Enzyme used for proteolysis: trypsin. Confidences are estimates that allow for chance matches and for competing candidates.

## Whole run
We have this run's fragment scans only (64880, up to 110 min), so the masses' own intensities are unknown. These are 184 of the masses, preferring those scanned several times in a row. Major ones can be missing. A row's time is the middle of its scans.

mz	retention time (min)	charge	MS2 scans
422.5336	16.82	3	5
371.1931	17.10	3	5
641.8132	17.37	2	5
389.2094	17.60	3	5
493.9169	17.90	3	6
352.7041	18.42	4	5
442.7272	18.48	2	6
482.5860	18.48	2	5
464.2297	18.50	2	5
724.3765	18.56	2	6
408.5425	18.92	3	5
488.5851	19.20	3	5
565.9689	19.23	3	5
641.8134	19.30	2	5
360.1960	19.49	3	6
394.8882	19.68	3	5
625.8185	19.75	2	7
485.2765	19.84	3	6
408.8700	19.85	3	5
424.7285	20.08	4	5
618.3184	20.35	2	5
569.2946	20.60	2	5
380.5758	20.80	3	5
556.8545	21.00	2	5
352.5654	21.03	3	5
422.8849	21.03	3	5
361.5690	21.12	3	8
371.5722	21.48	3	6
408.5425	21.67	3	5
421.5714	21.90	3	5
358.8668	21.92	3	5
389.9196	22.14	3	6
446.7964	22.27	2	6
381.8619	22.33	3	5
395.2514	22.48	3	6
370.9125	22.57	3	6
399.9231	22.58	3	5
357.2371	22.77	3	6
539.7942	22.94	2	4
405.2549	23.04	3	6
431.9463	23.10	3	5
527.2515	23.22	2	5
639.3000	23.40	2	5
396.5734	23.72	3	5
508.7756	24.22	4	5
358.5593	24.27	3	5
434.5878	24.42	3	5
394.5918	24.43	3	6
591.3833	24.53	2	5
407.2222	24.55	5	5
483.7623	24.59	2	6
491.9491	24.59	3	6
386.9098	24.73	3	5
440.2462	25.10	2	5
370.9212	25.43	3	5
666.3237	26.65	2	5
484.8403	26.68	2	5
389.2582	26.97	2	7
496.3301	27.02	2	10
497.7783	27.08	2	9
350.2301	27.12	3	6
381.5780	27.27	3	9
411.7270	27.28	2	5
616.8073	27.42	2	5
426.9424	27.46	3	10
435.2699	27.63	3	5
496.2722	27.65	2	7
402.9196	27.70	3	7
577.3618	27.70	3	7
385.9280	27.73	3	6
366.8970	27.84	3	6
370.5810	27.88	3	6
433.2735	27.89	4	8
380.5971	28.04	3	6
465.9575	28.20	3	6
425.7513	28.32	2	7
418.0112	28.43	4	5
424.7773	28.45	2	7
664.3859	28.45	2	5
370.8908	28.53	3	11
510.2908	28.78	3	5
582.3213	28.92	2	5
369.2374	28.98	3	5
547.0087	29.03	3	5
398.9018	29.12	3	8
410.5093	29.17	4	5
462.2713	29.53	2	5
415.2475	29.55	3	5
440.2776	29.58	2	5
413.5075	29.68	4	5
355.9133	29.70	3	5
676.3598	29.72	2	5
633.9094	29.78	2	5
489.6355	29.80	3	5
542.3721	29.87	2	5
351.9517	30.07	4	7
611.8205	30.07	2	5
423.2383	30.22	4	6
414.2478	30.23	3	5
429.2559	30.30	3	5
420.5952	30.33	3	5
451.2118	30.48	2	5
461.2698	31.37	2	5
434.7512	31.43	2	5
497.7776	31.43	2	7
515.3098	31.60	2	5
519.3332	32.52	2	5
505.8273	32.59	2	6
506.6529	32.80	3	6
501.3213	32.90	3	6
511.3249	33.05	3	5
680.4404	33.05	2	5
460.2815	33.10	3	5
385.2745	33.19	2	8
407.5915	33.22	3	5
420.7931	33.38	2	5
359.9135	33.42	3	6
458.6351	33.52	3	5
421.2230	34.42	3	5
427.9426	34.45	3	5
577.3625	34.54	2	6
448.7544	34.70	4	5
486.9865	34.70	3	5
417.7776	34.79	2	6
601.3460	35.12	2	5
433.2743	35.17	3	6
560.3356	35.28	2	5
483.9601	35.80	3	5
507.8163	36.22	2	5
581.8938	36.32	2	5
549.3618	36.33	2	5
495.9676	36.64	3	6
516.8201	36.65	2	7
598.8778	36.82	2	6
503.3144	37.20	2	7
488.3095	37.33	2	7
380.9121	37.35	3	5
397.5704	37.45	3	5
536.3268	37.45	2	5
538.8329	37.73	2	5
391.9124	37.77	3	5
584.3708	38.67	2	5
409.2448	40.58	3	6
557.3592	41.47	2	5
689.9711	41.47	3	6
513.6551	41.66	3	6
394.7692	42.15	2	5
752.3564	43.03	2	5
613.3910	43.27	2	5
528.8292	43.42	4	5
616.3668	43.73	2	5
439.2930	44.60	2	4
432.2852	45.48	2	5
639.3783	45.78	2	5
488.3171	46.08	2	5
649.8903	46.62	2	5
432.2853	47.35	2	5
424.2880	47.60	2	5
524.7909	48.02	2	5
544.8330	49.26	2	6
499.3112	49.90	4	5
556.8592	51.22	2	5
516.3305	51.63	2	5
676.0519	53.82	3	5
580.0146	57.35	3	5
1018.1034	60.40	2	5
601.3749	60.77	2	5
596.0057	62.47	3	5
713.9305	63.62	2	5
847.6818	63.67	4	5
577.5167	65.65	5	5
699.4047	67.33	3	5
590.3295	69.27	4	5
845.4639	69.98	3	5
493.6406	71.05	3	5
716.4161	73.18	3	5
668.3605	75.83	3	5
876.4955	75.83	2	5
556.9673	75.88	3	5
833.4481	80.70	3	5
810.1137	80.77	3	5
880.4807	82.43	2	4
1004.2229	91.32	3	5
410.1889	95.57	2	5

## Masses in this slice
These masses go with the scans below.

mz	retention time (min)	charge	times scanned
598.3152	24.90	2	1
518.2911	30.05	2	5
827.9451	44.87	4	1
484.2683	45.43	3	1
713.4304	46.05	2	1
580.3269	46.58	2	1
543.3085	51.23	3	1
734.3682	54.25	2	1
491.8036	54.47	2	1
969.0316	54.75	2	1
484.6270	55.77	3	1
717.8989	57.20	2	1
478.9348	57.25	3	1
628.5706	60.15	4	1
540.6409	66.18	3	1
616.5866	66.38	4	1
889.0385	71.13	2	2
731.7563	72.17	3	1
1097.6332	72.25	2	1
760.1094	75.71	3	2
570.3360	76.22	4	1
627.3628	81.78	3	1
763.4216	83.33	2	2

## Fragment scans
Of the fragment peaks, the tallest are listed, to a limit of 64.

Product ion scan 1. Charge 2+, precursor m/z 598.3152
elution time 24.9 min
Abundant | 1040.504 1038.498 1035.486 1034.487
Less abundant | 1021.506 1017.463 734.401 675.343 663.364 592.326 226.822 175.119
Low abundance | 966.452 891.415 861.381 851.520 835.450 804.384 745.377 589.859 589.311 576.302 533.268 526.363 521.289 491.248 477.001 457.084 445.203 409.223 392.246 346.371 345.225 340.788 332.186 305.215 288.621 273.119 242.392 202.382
Peptide: (+304.21)-SEAAATADR
Certainty: confident, 99%
Peak annotations: 175.119 [y1], 273.119 [y2-NH3], 305.215 [whole tag], 392.246 [b1], 445.203 [y4-NH3], 521.289 [b2], 533.268 [y5], 589.311 [parent-H2O²⁺], 592.326 [b3], 663.364 [b4], 675.343 [y7], 734.401 [b5], 804.384 [y8], 835.450 [b6], 1021.506 [b8]

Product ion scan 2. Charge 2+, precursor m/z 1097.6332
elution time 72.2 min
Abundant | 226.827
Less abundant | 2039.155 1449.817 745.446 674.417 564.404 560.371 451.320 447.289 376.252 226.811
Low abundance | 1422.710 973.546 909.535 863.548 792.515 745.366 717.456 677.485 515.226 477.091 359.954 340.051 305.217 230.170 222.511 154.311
Peptide: (+304.21)-AAINAPMQGTAADIIK(+304.21) isolated at M+1
Certainty: confident, 99%
Peak annotations: 305.217 [whole tag], 376.252 [b1], 447.289 [b2], 451.320 [y1], 515.226 [int PMQGT], 560.371 [b3], 564.404 [y2], 674.417 [b4], 677.485 [y3], 717.456 [a5], 745.446 [b5], 792.515 [y4], 863.548 [y5], 973.546 [b7]

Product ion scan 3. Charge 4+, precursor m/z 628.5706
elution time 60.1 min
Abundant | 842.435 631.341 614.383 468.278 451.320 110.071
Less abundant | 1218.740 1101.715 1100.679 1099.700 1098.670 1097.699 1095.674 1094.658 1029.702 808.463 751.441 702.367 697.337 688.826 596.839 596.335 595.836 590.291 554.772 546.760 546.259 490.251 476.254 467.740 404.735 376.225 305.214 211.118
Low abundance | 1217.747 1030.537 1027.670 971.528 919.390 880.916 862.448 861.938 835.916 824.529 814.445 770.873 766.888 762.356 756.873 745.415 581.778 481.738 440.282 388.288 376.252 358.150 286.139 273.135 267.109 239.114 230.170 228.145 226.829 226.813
Peptide: (+304.21)-YYPNHEAVDFYGHYK(+304.21)
Certainty: confident, 99%
Peak annotations: 110.071 [H immonium], 239.114 [int HE-CO], 267.109 [int HE], 286.139 [int AVD], 305.214 [whole tag], 358.150 [int YGH], 376.225 [y3²⁺], 404.735 [y4²⁺], 440.282 [a1], 451.320 [y1], 468.278 [b1], 481.738 [b5-NH3²⁺], 490.251 [b5²⁺], 546.259 [b6-NH3²⁺], 546.760 [b6-NH3²⁺ iso1], 554.772 [b6²⁺], 581.778 [b7-NH3²⁺], 590.291 [b7²⁺], 614.383 [y2], 631.341 [b2], 688.826 [b9-NH3²⁺], 697.337 [b9²⁺], 702.367 [y9²⁺], 751.441 [y3], 762.356 [b10-NH3²⁺], 766.888 [y10²⁺], 770.873 [b10²⁺], 808.463 [y4], 814.445 [a4], 842.435 [b4], 880.916 [b12²⁺], 971.528 [y5]

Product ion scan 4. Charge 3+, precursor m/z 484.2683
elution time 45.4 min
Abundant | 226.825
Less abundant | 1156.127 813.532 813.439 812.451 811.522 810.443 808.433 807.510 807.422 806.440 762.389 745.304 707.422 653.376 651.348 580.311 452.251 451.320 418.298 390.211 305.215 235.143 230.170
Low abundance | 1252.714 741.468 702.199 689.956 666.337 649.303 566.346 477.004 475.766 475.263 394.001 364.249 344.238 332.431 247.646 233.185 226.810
Peptide: (+304.21)-M(+15.99)QAFSDK(+304.21)
Certainty: confident, 99%
Peak annotations: 305.215 [whole tag], 451.320 [y1], 452.251 [b1], 566.346 [y2], 580.311 [b2], 651.348 [b3], 653.376 [y3]

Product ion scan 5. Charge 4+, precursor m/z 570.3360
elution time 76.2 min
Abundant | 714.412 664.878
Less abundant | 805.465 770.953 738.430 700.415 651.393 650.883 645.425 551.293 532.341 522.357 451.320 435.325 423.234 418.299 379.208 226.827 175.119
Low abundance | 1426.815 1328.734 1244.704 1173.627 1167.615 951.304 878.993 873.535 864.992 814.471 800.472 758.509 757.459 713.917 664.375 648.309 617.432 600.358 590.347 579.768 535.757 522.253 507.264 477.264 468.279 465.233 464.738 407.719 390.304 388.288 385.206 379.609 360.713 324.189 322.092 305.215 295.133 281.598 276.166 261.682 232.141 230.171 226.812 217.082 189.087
Peptide: (+304.21)-GDLVSRPIGEVLSEAK(+304.21)
Certainty: confident, 99%
Peak annotations: 189.087 [int SE-CO], 217.082 [int SE], 261.682 [y2²⁺], 305.215 [whole tag], 360.713 [y4-H2O²⁺], 451.320 [y1], 477.264 [b2], 522.357 [y2], 590.347 [b3], 600.358 [b9²⁺], 651.393 [y3], 664.878 [b10²⁺], 714.412 [b11²⁺], 738.430 [y4], 770.953 [b12²⁺], 805.465 [b13-H2O²⁺], 814.471 [b13²⁺], 878.993 [b14²⁺]

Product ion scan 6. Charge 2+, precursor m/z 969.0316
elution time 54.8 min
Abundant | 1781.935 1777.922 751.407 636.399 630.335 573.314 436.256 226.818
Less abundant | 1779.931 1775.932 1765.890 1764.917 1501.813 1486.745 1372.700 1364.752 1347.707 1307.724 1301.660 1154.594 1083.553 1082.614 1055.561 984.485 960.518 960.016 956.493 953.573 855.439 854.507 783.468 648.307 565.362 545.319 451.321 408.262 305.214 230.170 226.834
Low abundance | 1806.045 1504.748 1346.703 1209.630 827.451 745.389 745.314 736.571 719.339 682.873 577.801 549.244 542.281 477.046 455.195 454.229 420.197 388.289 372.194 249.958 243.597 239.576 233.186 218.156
Peptide: (+304.21)-MHGPQEVAFANK(+304.21)
Certainty: confident, 99%
Peak annotations: 305.214 [whole tag], 408.262 [a1], 420.197 [int HGPQ], 436.256 [b1], 451.321 [y1], 454.229 [int PQEV], 542.281 [b7²⁺], 545.319 [a2], 565.362 [y2], 573.314 [b2], 577.801 [b8²⁺], 630.335 [b3], 636.399 [y3], 682.873 [y10²⁺], 751.407 [y11²⁺], 783.468 [y4], 827.451 [a5], 854.507 [y5], 855.439 [b5], 953.573 [y6], 956.493 [a6], 960.016 [parent-H2O²⁺], 960.518 [parent-NH3²⁺], 984.485 [b6], 1055.561 [a7], 1082.614 [y7], 1083.553 [b7], 1154.594 [b8], 1301.660 [b9], 1307.724 [y9], 1347.707 [y10-NH3], 1364.752 [y10], 1372.700 [b10], 1486.745 [b11], 1501.813 [y11]

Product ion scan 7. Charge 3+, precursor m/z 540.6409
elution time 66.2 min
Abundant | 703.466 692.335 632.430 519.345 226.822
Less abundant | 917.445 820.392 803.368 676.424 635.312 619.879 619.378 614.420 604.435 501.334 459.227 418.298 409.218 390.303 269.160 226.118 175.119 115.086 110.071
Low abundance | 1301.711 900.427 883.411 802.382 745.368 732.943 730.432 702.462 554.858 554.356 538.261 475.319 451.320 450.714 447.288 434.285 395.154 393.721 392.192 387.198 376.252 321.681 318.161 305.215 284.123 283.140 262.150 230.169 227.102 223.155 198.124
Peptide: (+304.21)-ITIAPQGPEFSR
Certainty: confident, 99%
Peak annotations: 175.119 [y1], 198.124 [int PQ-CO], 226.118 [int PQ], 227.102 [int PE], 262.150 [y2], 283.140 [int PQG], 284.123 [int GPE], 305.215 [whole tag], 318.161 [y5²⁺], 390.303 [a1], 392.192 [y3-NH3], 409.218 [y3], 418.298 [b1], 450.714 [y8-NH3²⁺], 459.227 [y8²⁺], 501.334 [b2-H2O], 519.345 [b2], 538.261 [y4], 604.435 [a3], 614.420 [b3-H2O], 632.430 [b3], 635.312 [y5], 692.335 [y6], 703.466 [b4], 802.382 [y7-H2O], 803.368 [y7-NH3], 820.392 [y7], 900.427 [y8-NH3], 917.445 [y8]

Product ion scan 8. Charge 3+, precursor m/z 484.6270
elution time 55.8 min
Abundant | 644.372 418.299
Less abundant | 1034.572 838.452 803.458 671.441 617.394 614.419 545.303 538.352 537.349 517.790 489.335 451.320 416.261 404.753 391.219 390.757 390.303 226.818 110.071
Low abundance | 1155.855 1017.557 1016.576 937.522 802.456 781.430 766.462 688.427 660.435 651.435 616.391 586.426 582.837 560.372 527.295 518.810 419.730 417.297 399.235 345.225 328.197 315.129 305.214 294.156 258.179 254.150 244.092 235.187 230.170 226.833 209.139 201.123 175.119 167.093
Peptide: (+304.21)-IPVGHVEAGLR
Certainty: confident, 99%
Peak annotations: 110.071 [H immonium], 175.119 [y1], 254.150 [int PVG], 294.156 [int VGH], 305.214 [whole tag], 328.197 [y3-NH3], 345.225 [y3], 390.303 [a1], 391.219 [y7²⁺], 399.235 [y4-NH3], 404.753 [b5²⁺], 416.261 [y4], 418.299 [b1], 419.730 [y8²⁺], 517.790 [y10²⁺], 518.810 [b7²⁺], 527.295 [y5-H2O], 545.303 [y5], 582.837 [b9²⁺], 586.426 [a3], 614.419 [b3], 644.372 [y6], 671.441 [b4], 781.430 [y7], 838.452 [y8], 937.522 [y9], 1034.572 [y10]
Looks chimeric with: (+304.21)-IAAGADISK(+304.21) (3+, m/z 485.30): 451.320 [y1], 489.335 [b2], 538.352 [y2], 560.372 [b3], 617.394 [b4], 651.435 [y3], 688.427 [b5], 766.462 [y4], 803.458 [b6]

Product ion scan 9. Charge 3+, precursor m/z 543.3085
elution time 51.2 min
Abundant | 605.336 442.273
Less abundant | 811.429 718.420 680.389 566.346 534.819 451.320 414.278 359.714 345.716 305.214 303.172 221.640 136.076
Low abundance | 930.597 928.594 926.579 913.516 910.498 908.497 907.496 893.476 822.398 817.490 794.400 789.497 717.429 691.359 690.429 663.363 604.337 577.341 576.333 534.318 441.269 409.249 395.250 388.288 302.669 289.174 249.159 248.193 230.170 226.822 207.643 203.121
Peptide: (+304.21)-HYIVMNDK(+304.21)
Certainty: confident, 99%
Peak annotations: 136.076 [Y immonium], 221.640 [b1²⁺], 303.172 [b2²⁺], 305.214 [whole tag], 359.714 [b3²⁺], 409.249 [b4²⁺], 414.278 [a1], 442.273 [b1], 451.320 [y1], 566.346 [y2], 577.341 [a2], 605.336 [b2], 663.363 [y3-NH3], 680.389 [y3], 690.429 [a3], 718.420 [b3], 789.497 [a4], 794.400 [y4-NH3], 811.429 [y4], 817.490 [b4], 893.476 [y5-NH3], 910.498 [y5]

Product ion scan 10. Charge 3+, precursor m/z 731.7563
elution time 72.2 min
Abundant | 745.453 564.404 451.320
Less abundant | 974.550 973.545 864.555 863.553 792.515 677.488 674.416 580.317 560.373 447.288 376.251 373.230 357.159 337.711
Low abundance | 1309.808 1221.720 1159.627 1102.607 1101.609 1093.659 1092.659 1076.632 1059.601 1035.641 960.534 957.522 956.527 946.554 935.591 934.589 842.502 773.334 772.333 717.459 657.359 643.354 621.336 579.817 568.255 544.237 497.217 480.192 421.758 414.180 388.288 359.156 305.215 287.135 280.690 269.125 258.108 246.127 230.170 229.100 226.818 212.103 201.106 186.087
Peptide: (+304.21)-AAINAPMQGTAADIIK(+304.21)
Certainty: confident, 99%
Peak annotations: 186.087 [int NA], 201.106 [int PM-CO], 229.100 [int PM], 258.108 [int AAD], 269.125 [int QGT-H2O], 287.135 [int QGT], 305.215 [whole tag], 357.159 [int PMQ], 359.156 [int TAAD], 376.251 [b1], 414.180 [int NAPM], 447.288 [b2], 451.320 [y1], 560.373 [b3], 564.404 [y2], 674.416 [b4], 677.488 [y3], 717.459 [a5], 745.453 [b5], 792.515 [y4], 842.502 [b6], 863.553 [y5], 864.555 [y5 iso1], 934.589 [y6], 935.591 [y6 iso1], 956.527 [b7-NH3], 957.522 [b7-NH3 iso1], 973.545 [b7], 1035.641 [y7], 1092.659 [y8], 1101.609 [b8]

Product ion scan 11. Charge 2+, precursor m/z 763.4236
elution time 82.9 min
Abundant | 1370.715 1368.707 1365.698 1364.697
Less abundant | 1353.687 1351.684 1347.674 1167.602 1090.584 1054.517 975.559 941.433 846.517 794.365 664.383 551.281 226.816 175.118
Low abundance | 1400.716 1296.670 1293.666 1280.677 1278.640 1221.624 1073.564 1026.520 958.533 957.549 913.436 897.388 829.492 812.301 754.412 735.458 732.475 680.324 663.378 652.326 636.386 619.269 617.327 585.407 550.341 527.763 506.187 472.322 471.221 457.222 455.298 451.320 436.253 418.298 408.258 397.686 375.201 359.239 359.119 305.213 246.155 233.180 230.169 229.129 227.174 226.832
Peptide: (+304.21)-MDENFLLIAR
Certainty: confident, 99%
Peak annotations: 175.118 [y1], 229.129 [y2-NH3], 246.155 [y2], 305.213 [whole tag], 359.119 [int DEN], 359.239 [y3], 375.201 [int NFL], 408.258 [a1], 436.253 [b1], 455.298 [y4-NH3], 472.322 [y4], 506.187 [int DENF], 551.281 [b2], 585.407 [y5], 652.326 [a3], 680.324 [b3], 732.475 [y6], 754.412 [parent-H2O²⁺], 794.365 [b4], 829.492 [y7-NH3], 846.517 [y7], 913.436 [a5], 941.433 [b5], 957.549 [y8-H2O], 958.533 [y8-NH3], 975.559 [y8], 1026.520 [a6], 1054.517 [b6], 1073.564 [y9-NH3], 1090.584 [y9], 1167.602 [b7], 1280.677 [b8]

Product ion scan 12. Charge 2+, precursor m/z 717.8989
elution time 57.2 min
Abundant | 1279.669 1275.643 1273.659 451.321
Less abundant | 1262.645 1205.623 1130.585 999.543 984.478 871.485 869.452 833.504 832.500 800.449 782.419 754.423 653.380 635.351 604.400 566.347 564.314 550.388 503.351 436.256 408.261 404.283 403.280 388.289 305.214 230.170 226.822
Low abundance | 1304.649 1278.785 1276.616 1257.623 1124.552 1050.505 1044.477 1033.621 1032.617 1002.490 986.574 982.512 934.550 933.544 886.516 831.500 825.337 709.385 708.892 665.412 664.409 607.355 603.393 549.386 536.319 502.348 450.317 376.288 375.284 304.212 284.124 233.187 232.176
Relative to scan 4, the neutral mass is about 16.00 Da lighter. Shared peaks include scan 4's y1, y2 and y3. Moved by the same mass: scan 4's b1 to 436.256, b2 to 564.314, b3 to 635.351.
Peptide: (+304.21)-MQAFSDK(+304.21)
Certainty: confident, 99%
Peak annotations: 305.214 [whole tag], 408.261 [a1], 436.256 [b1], 451.321 [y1], 536.319 [a2], 564.314 [b2], 566.347 [y2], 607.355 [a3], 635.351 [b3], 653.380 [y3], 708.892 [parent-H2O²⁺], 709.385 [parent-NH3²⁺], 754.423 [a4], 782.419 [b4], 800.449 [y4], 869.452 [b5], 871.485 [y5], 982.512 [y6-NH3], 984.478 [b6], 999.543 [y6]

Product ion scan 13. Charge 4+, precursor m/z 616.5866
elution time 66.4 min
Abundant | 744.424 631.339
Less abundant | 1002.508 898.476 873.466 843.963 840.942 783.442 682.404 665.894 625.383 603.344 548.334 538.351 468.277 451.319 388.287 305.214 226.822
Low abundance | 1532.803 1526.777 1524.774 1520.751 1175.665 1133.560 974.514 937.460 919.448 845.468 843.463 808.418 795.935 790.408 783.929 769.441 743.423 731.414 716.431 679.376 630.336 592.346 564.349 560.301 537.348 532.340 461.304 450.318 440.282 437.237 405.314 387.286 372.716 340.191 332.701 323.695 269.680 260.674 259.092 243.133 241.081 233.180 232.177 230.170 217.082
Peptide: (+304.21)-YYLEEMK(+304.21)DTGSSK(+304.21)
Certainty: confident, 99%
Peak annotations: 217.082 [int DT], 241.081 [int EE-H2O], 243.133 [int LE], 259.092 [int EE], 260.674 [y2-H2O²⁺], 269.680 [y2²⁺], 305.214 [whole tag], 332.701 [y4-H2O²⁺], 440.282 [a1], 451.319 [y1], 468.277 [b1], 538.351 [y2], 548.334 [int K(+304.21)D], 564.349 [int MK(+304.21)], 603.344 [a2], 625.383 [y3], 631.339 [b2], 665.894 [y7²⁺], 679.376 [int MK(+304.21)D], 682.404 [y4], 716.431 [a3], 731.414 [y8²⁺], 744.424 [b3], 795.935 [y9²⁺], 808.418 [int EMK(+304.21)D], 840.942 [b8²⁺], 845.468 [a4], 873.466 [b4], 898.476 [y6], 974.514 [a5], 1002.508 [b5]

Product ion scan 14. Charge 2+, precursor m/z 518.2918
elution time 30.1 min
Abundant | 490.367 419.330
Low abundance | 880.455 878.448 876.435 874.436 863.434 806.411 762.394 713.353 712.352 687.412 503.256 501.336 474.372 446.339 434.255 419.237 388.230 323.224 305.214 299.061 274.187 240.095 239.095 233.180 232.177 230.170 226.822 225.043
Peptide: no reliable match

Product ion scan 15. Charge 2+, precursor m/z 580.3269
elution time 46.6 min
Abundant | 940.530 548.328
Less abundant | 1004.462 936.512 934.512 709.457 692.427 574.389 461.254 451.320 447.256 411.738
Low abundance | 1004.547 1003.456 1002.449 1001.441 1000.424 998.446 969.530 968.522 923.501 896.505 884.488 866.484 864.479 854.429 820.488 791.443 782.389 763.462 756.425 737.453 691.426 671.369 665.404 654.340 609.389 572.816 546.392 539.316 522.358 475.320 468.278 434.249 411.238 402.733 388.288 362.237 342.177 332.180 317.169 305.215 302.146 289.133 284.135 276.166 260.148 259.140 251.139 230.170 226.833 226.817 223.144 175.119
Peptide: (+304.21)-GLVYM(+15.99)TR
Certainty: probable, 90%
Peak annotations: 175.119 [y1], 259.140 [y2-NH3], 276.166 [y2], 305.215 [whole tag], 362.237 [b1], 475.320 [b2], 546.392 [a3], 548.328 [parent-CH4SO²⁺], 574.389 [b3], 709.457 [a4], 737.453 [b4], 820.488 [b5-CH4SO], 866.484 [b5-H2O], 884.488 [b5]

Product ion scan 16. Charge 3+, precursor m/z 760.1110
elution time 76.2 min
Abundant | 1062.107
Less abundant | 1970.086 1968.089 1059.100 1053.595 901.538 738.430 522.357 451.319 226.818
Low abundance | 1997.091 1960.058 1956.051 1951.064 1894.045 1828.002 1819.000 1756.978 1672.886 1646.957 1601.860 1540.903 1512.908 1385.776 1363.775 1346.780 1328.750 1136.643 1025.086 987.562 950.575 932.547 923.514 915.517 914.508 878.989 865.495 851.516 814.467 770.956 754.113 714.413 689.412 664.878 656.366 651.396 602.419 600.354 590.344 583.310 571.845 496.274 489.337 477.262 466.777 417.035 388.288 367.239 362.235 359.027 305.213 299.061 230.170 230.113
The same neutral mass as scan 5, at another charge and at about the same time. The peaks in common include that scan's b11²⁺, b12²⁺, b13²⁺, b14²⁺, y1, y2, y3 and y4.
Peptide: (+304.21)-GDLVSRPIGEVLSEAK(+304.21)
Certainty: confident, 99%
Peak annotations: 305.213 [whole tag], 362.235 [b1], 451.319 [y1], 466.777 [b6²⁺], 477.262 [b2], 496.274 [int PIGEV], 522.357 [y2], 571.845 [b8²⁺], 590.344 [b3], 600.354 [b9²⁺], 651.396 [y3], 656.366 [b10-NH3²⁺], 664.878 [b10²⁺], 689.412 [b4], 714.413 [b11²⁺], 738.430 [y4], 754.113 [parent-H2O³⁺], 770.956 [b12²⁺], 814.467 [b13²⁺], 851.516 [y5], 878.989 [b14²⁺], 901.538 [y14²⁺], 914.508 [b15²⁺], 915.517 [b6-NH3], 932.547 [b6], 950.575 [y6], 1136.643 [y8], 1328.750 [b10], 1346.780 [y10], 1512.908 [a12], 1540.903 [b12], 1756.978 [b14], 1828.002 [b15]

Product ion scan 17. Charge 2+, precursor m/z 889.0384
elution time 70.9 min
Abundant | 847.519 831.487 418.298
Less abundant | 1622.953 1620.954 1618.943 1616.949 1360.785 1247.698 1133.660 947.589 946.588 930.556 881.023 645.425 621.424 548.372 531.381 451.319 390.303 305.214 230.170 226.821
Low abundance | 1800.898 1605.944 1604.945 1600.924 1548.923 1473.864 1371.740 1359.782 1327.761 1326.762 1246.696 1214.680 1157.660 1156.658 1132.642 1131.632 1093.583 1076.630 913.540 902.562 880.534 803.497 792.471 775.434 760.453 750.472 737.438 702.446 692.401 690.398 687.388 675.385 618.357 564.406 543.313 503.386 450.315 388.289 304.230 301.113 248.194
Peptide: (+304.21)-IINGEVPEGLK(+304.21)
Certainty: confident, 99%
Peak annotations: 301.113 [int NGE], 305.214 [whole tag], 390.303 [a1], 418.298 [b1], 451.319 [y1], 503.386 [a2], 531.381 [b2], 564.406 [y2], 621.424 [y3], 645.425 [b3], 702.446 [b4], 750.472 [y4], 803.497 [a5], 831.487 [b5], 847.519 [y5], 902.562 [a6], 930.556 [b6], 946.588 [y6], 947.589 [y6 iso1], 1132.642 [y8], 1156.658 [b8], 1246.696 [y9], 1326.762 [b10], 1327.761 [b10 iso1], 1359.782 [y10]

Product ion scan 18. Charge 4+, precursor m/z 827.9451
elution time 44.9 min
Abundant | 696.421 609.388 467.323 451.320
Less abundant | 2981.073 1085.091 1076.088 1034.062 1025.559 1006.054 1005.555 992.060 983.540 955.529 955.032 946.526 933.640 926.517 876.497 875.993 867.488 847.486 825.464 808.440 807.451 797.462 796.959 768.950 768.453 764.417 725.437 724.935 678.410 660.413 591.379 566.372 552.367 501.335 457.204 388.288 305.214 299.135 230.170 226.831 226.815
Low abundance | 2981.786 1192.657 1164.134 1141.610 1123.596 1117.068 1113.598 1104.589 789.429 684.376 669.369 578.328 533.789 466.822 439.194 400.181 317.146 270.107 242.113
Peptide: (+304.21)-PVK(+304.21)PTSTESGTGTGTGTGTGTESGTK(+304.21)
Certainty: confident, 99%
Peak annotations: 305.214 [whole tag], 317.146 [int GTGT], 451.320 [y1], 467.323 [b3²⁺], 501.335 [b2], 533.789 [y8-H2O²⁺], 552.367 [y2], 566.372 [b5²⁺], 591.379 [y3-H2O], 609.388 [y3], 660.413 [b7²⁺], 678.410 [y4-H2O], 696.421 [y4], 724.935 [b8²⁺], 725.437 [b8²⁺ iso1], 768.453 [b9²⁺], 768.950 [b9²⁺ iso1], 796.959 [b10²⁺], 797.462 [b10²⁺ iso1], 807.451 [y5-H2O], 808.440 [y5-NH3], 825.464 [y5], 847.486 [b11²⁺], 867.488 [b12-NH3²⁺], 875.993 [b12²⁺], 876.497 [b12²⁺ iso1], 926.517 [y6], 933.640 [b3], 955.032 [b14²⁺], 955.529 [b14²⁺ iso1], 983.540 [y7], 1005.555 [b15²⁺], 1006.054 [b15²⁺ iso1], 1025.559 [b16-NH3²⁺], 1034.062 [b16²⁺], 1104.589 [b18-NH3²⁺], 1123.596 [y9-H2O], 1141.610 [y9]

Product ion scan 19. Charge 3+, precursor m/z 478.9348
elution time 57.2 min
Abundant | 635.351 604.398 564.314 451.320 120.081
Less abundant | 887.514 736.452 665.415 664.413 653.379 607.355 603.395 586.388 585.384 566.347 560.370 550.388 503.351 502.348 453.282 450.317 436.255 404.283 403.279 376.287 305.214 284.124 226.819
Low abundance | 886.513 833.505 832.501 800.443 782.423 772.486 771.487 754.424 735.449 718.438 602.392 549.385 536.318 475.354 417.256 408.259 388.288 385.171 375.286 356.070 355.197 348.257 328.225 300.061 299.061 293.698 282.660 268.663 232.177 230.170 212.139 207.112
Same neutral mass as scan 12, in a different charge state and at about the same time. Shared peaks include scan 12's b1, b2, b3, b4, y1, y2, y3 and y4.
Peptide: (+304.21)-MQAFSDK(+304.21)
Certainty: confident, 99%
Peak annotations: 120.081 [F immonium], 305.214 [whole tag], 408.259 [a1], 436.255 [b1], 451.320 [y1], 536.318 [a2], 564.314 [b2], 566.347 [y2], 607.355 [a3], 635.351 [b3], 653.379 [y3], 754.424 [a4], 782.423 [b4], 800.443 [y4]
Looks chimeric with: (+304.21)-VVTPADVK(+304.21) (3+, m/z 479.64): 503.351 [b2], 550.388 [y2], 604.398 [b3], 665.415 [y3], 736.452 [y4], 772.486 [b5], 833.505 [y5], 887.514 [b6]

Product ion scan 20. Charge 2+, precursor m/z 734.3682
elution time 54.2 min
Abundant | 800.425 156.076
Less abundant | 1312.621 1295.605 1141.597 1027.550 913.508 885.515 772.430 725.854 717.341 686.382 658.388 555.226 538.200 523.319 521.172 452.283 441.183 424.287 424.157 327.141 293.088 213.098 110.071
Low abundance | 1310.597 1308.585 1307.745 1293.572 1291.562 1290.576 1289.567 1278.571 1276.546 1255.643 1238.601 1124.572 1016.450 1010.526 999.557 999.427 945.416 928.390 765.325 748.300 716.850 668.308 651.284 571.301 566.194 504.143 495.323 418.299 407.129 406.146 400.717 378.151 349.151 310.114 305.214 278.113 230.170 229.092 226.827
Peptide: (+304.21)-FAYNINNNGH
Certainty: confident, 99%
Peak annotations: 110.071 [H immonium], 156.076 [y1], 213.098 [y2], 229.092 [int NN], 278.113 [int YN], 305.214 [whole tag], 310.114 [y3-NH3], 327.141 [y3], 349.151 [int AYN], 424.157 [y4-NH3], 424.287 [a1], 441.183 [y4], 452.283 [b1], 495.323 [a2], 523.319 [b2], 538.200 [y5-NH3], 555.226 [y5], 651.284 [y6-NH3], 658.388 [a3], 668.308 [y6], 686.382 [b3], 725.854 [parent-NH3²⁺], 765.325 [y7-NH3], 772.430 [a4], 800.425 [b4], 885.515 [a5], 913.508 [b5], 928.390 [y8-NH3], 945.416 [y8], 999.427 [y9-NH3], 999.557 [a6], 1010.526 [b6-NH3], 1016.450 [y9], 1027.550 [b6], 1124.572 [b7-NH3], 1141.597 [b7], 1238.601 [b8-NH3], 1255.643 [b8]

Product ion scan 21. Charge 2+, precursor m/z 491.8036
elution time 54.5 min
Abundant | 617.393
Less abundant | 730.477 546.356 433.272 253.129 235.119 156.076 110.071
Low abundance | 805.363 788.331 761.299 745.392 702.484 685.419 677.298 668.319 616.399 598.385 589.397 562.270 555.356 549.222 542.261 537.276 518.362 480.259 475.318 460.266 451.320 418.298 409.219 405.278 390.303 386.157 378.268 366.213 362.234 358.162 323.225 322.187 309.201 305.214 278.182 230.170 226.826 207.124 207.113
Peptide: (+304.21)-GAIALPH
Certainty: confident, 99%
Peak annotations: 110.071 [H immonium], 156.076 [y1], 235.119 [y2-H2O], 253.129 [y2], 305.214 [whole tag], 362.234 [b1], 366.213 [y3], 405.278 [a2], 433.272 [b2], 518.362 [a3], 546.356 [b3], 589.397 [a4], 617.393 [b4], 702.484 [a5], 730.477 [b5]

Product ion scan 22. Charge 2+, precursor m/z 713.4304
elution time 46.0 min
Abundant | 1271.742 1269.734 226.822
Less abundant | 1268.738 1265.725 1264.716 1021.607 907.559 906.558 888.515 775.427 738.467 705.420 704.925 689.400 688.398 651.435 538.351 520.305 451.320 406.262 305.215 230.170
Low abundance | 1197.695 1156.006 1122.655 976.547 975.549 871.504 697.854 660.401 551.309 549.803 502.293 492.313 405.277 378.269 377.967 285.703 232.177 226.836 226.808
Peptide: (+304.21)-TNPASISK(+304.21)
Certainty: confident, 99%
Peak annotations: 305.215 [whole tag], 378.269 [a1], 406.262 [b1], 451.320 [y1], 492.313 [a2], 502.293 [b2-H2O], 520.305 [b2], 538.351 [y2], 651.435 [y3], 660.401 [a4], 688.398 [b4], 738.467 [y4], 775.427 [b5], 888.515 [b6], 906.558 [y6], 975.549 [b7], 976.547 [b7 iso1]

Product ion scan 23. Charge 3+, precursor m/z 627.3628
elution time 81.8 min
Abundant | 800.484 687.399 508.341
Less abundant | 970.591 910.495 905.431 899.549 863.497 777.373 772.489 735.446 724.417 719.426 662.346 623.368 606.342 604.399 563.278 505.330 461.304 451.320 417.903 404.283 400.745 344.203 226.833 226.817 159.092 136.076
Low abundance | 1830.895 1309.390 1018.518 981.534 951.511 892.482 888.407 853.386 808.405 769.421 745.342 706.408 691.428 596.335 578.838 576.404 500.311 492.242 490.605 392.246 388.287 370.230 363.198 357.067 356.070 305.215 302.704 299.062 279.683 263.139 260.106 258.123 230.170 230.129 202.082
Peptide: (+304.21)-VGPELVAWTDGK(+304.21)
Certainty: confident, 99%
Peak annotations: 159.092 [W immonium], 230.129 [int AW-CO], 258.123 [int AW], 305.215 [whole tag], 404.283 [b1], 451.320 [y1], 461.304 [b2], 508.341 [y2], 606.342 [y3-NH3], 623.368 [y3], 687.399 [b4], 706.408 [y4-H2O], 724.417 [y4], 772.489 [a5], 800.484 [b5], 892.482 [y5-H2O], 899.549 [b6], 910.495 [y5], 970.591 [b7], 981.534 [y6]
Looks chimeric with: (+304.21)-SIVMQLQDVAESTR (3+, m/z 627.67): 363.198 [y3], 492.242 [y4], 505.330 [b2], 563.278 [y5], 604.399 [b3], 662.346 [y6], 777.373 [y7], 863.497 [b5], 905.431 [y8], 1018.518 [y9]

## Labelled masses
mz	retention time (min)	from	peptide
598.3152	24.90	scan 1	(+304.21)-SEAAATADR
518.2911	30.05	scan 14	no label
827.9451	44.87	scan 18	(+304.21)-PVK(+304.21)PTSTESGTGTGTGTGTGTESGTK(+304.21)
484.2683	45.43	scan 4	(+304.21)-M(+15.99)QAFSDK(+304.21)
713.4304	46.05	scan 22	(+304.21)-TNPASISK(+304.21)
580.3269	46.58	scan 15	(+304.21)-GLVYM(+15.99)TR
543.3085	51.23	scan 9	(+304.21)-HYIVMNDK(+304.21)
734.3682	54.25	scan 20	(+304.21)-FAYNINNNGH
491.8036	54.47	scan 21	(+304.21)-GAIALPH
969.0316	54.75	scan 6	(+304.21)-MHGPQEVAFANK(+304.21)
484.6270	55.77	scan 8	(+304.21)-IPVGHVEAGLR
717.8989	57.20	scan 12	(+304.21)-MQAFSDK(+304.21)
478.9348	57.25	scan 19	(+304.21)-MQAFSDK(+304.21)
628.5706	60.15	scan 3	(+304.21)-YYPNHEAVDFYGHYK(+304.21)
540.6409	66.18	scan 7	(+304.21)-ITIAPQGPEFSR
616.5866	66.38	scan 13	(+304.21)-YYLEEMK(+304.21)DTGSSK(+304.21)
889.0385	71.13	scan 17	(+304.21)-IINGEVPEGLK(+304.21)
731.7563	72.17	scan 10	(+304.21)-AAINAPMQGTAADIIK(+304.21)
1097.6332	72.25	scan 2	(+304.21)-AAINAPMQGTAADIIK(+304.21) isolated at M+1
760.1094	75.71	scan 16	(+304.21)-GDLVSRPIGEVLSEAK(+304.21)
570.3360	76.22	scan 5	(+304.21)-GDLVSRPIGEVLSEAK(+304.21)
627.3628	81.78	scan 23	(+304.21)-VGPELVAWTDGK(+304.21)
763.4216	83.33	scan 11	(+304.21)-MDENFLLIAR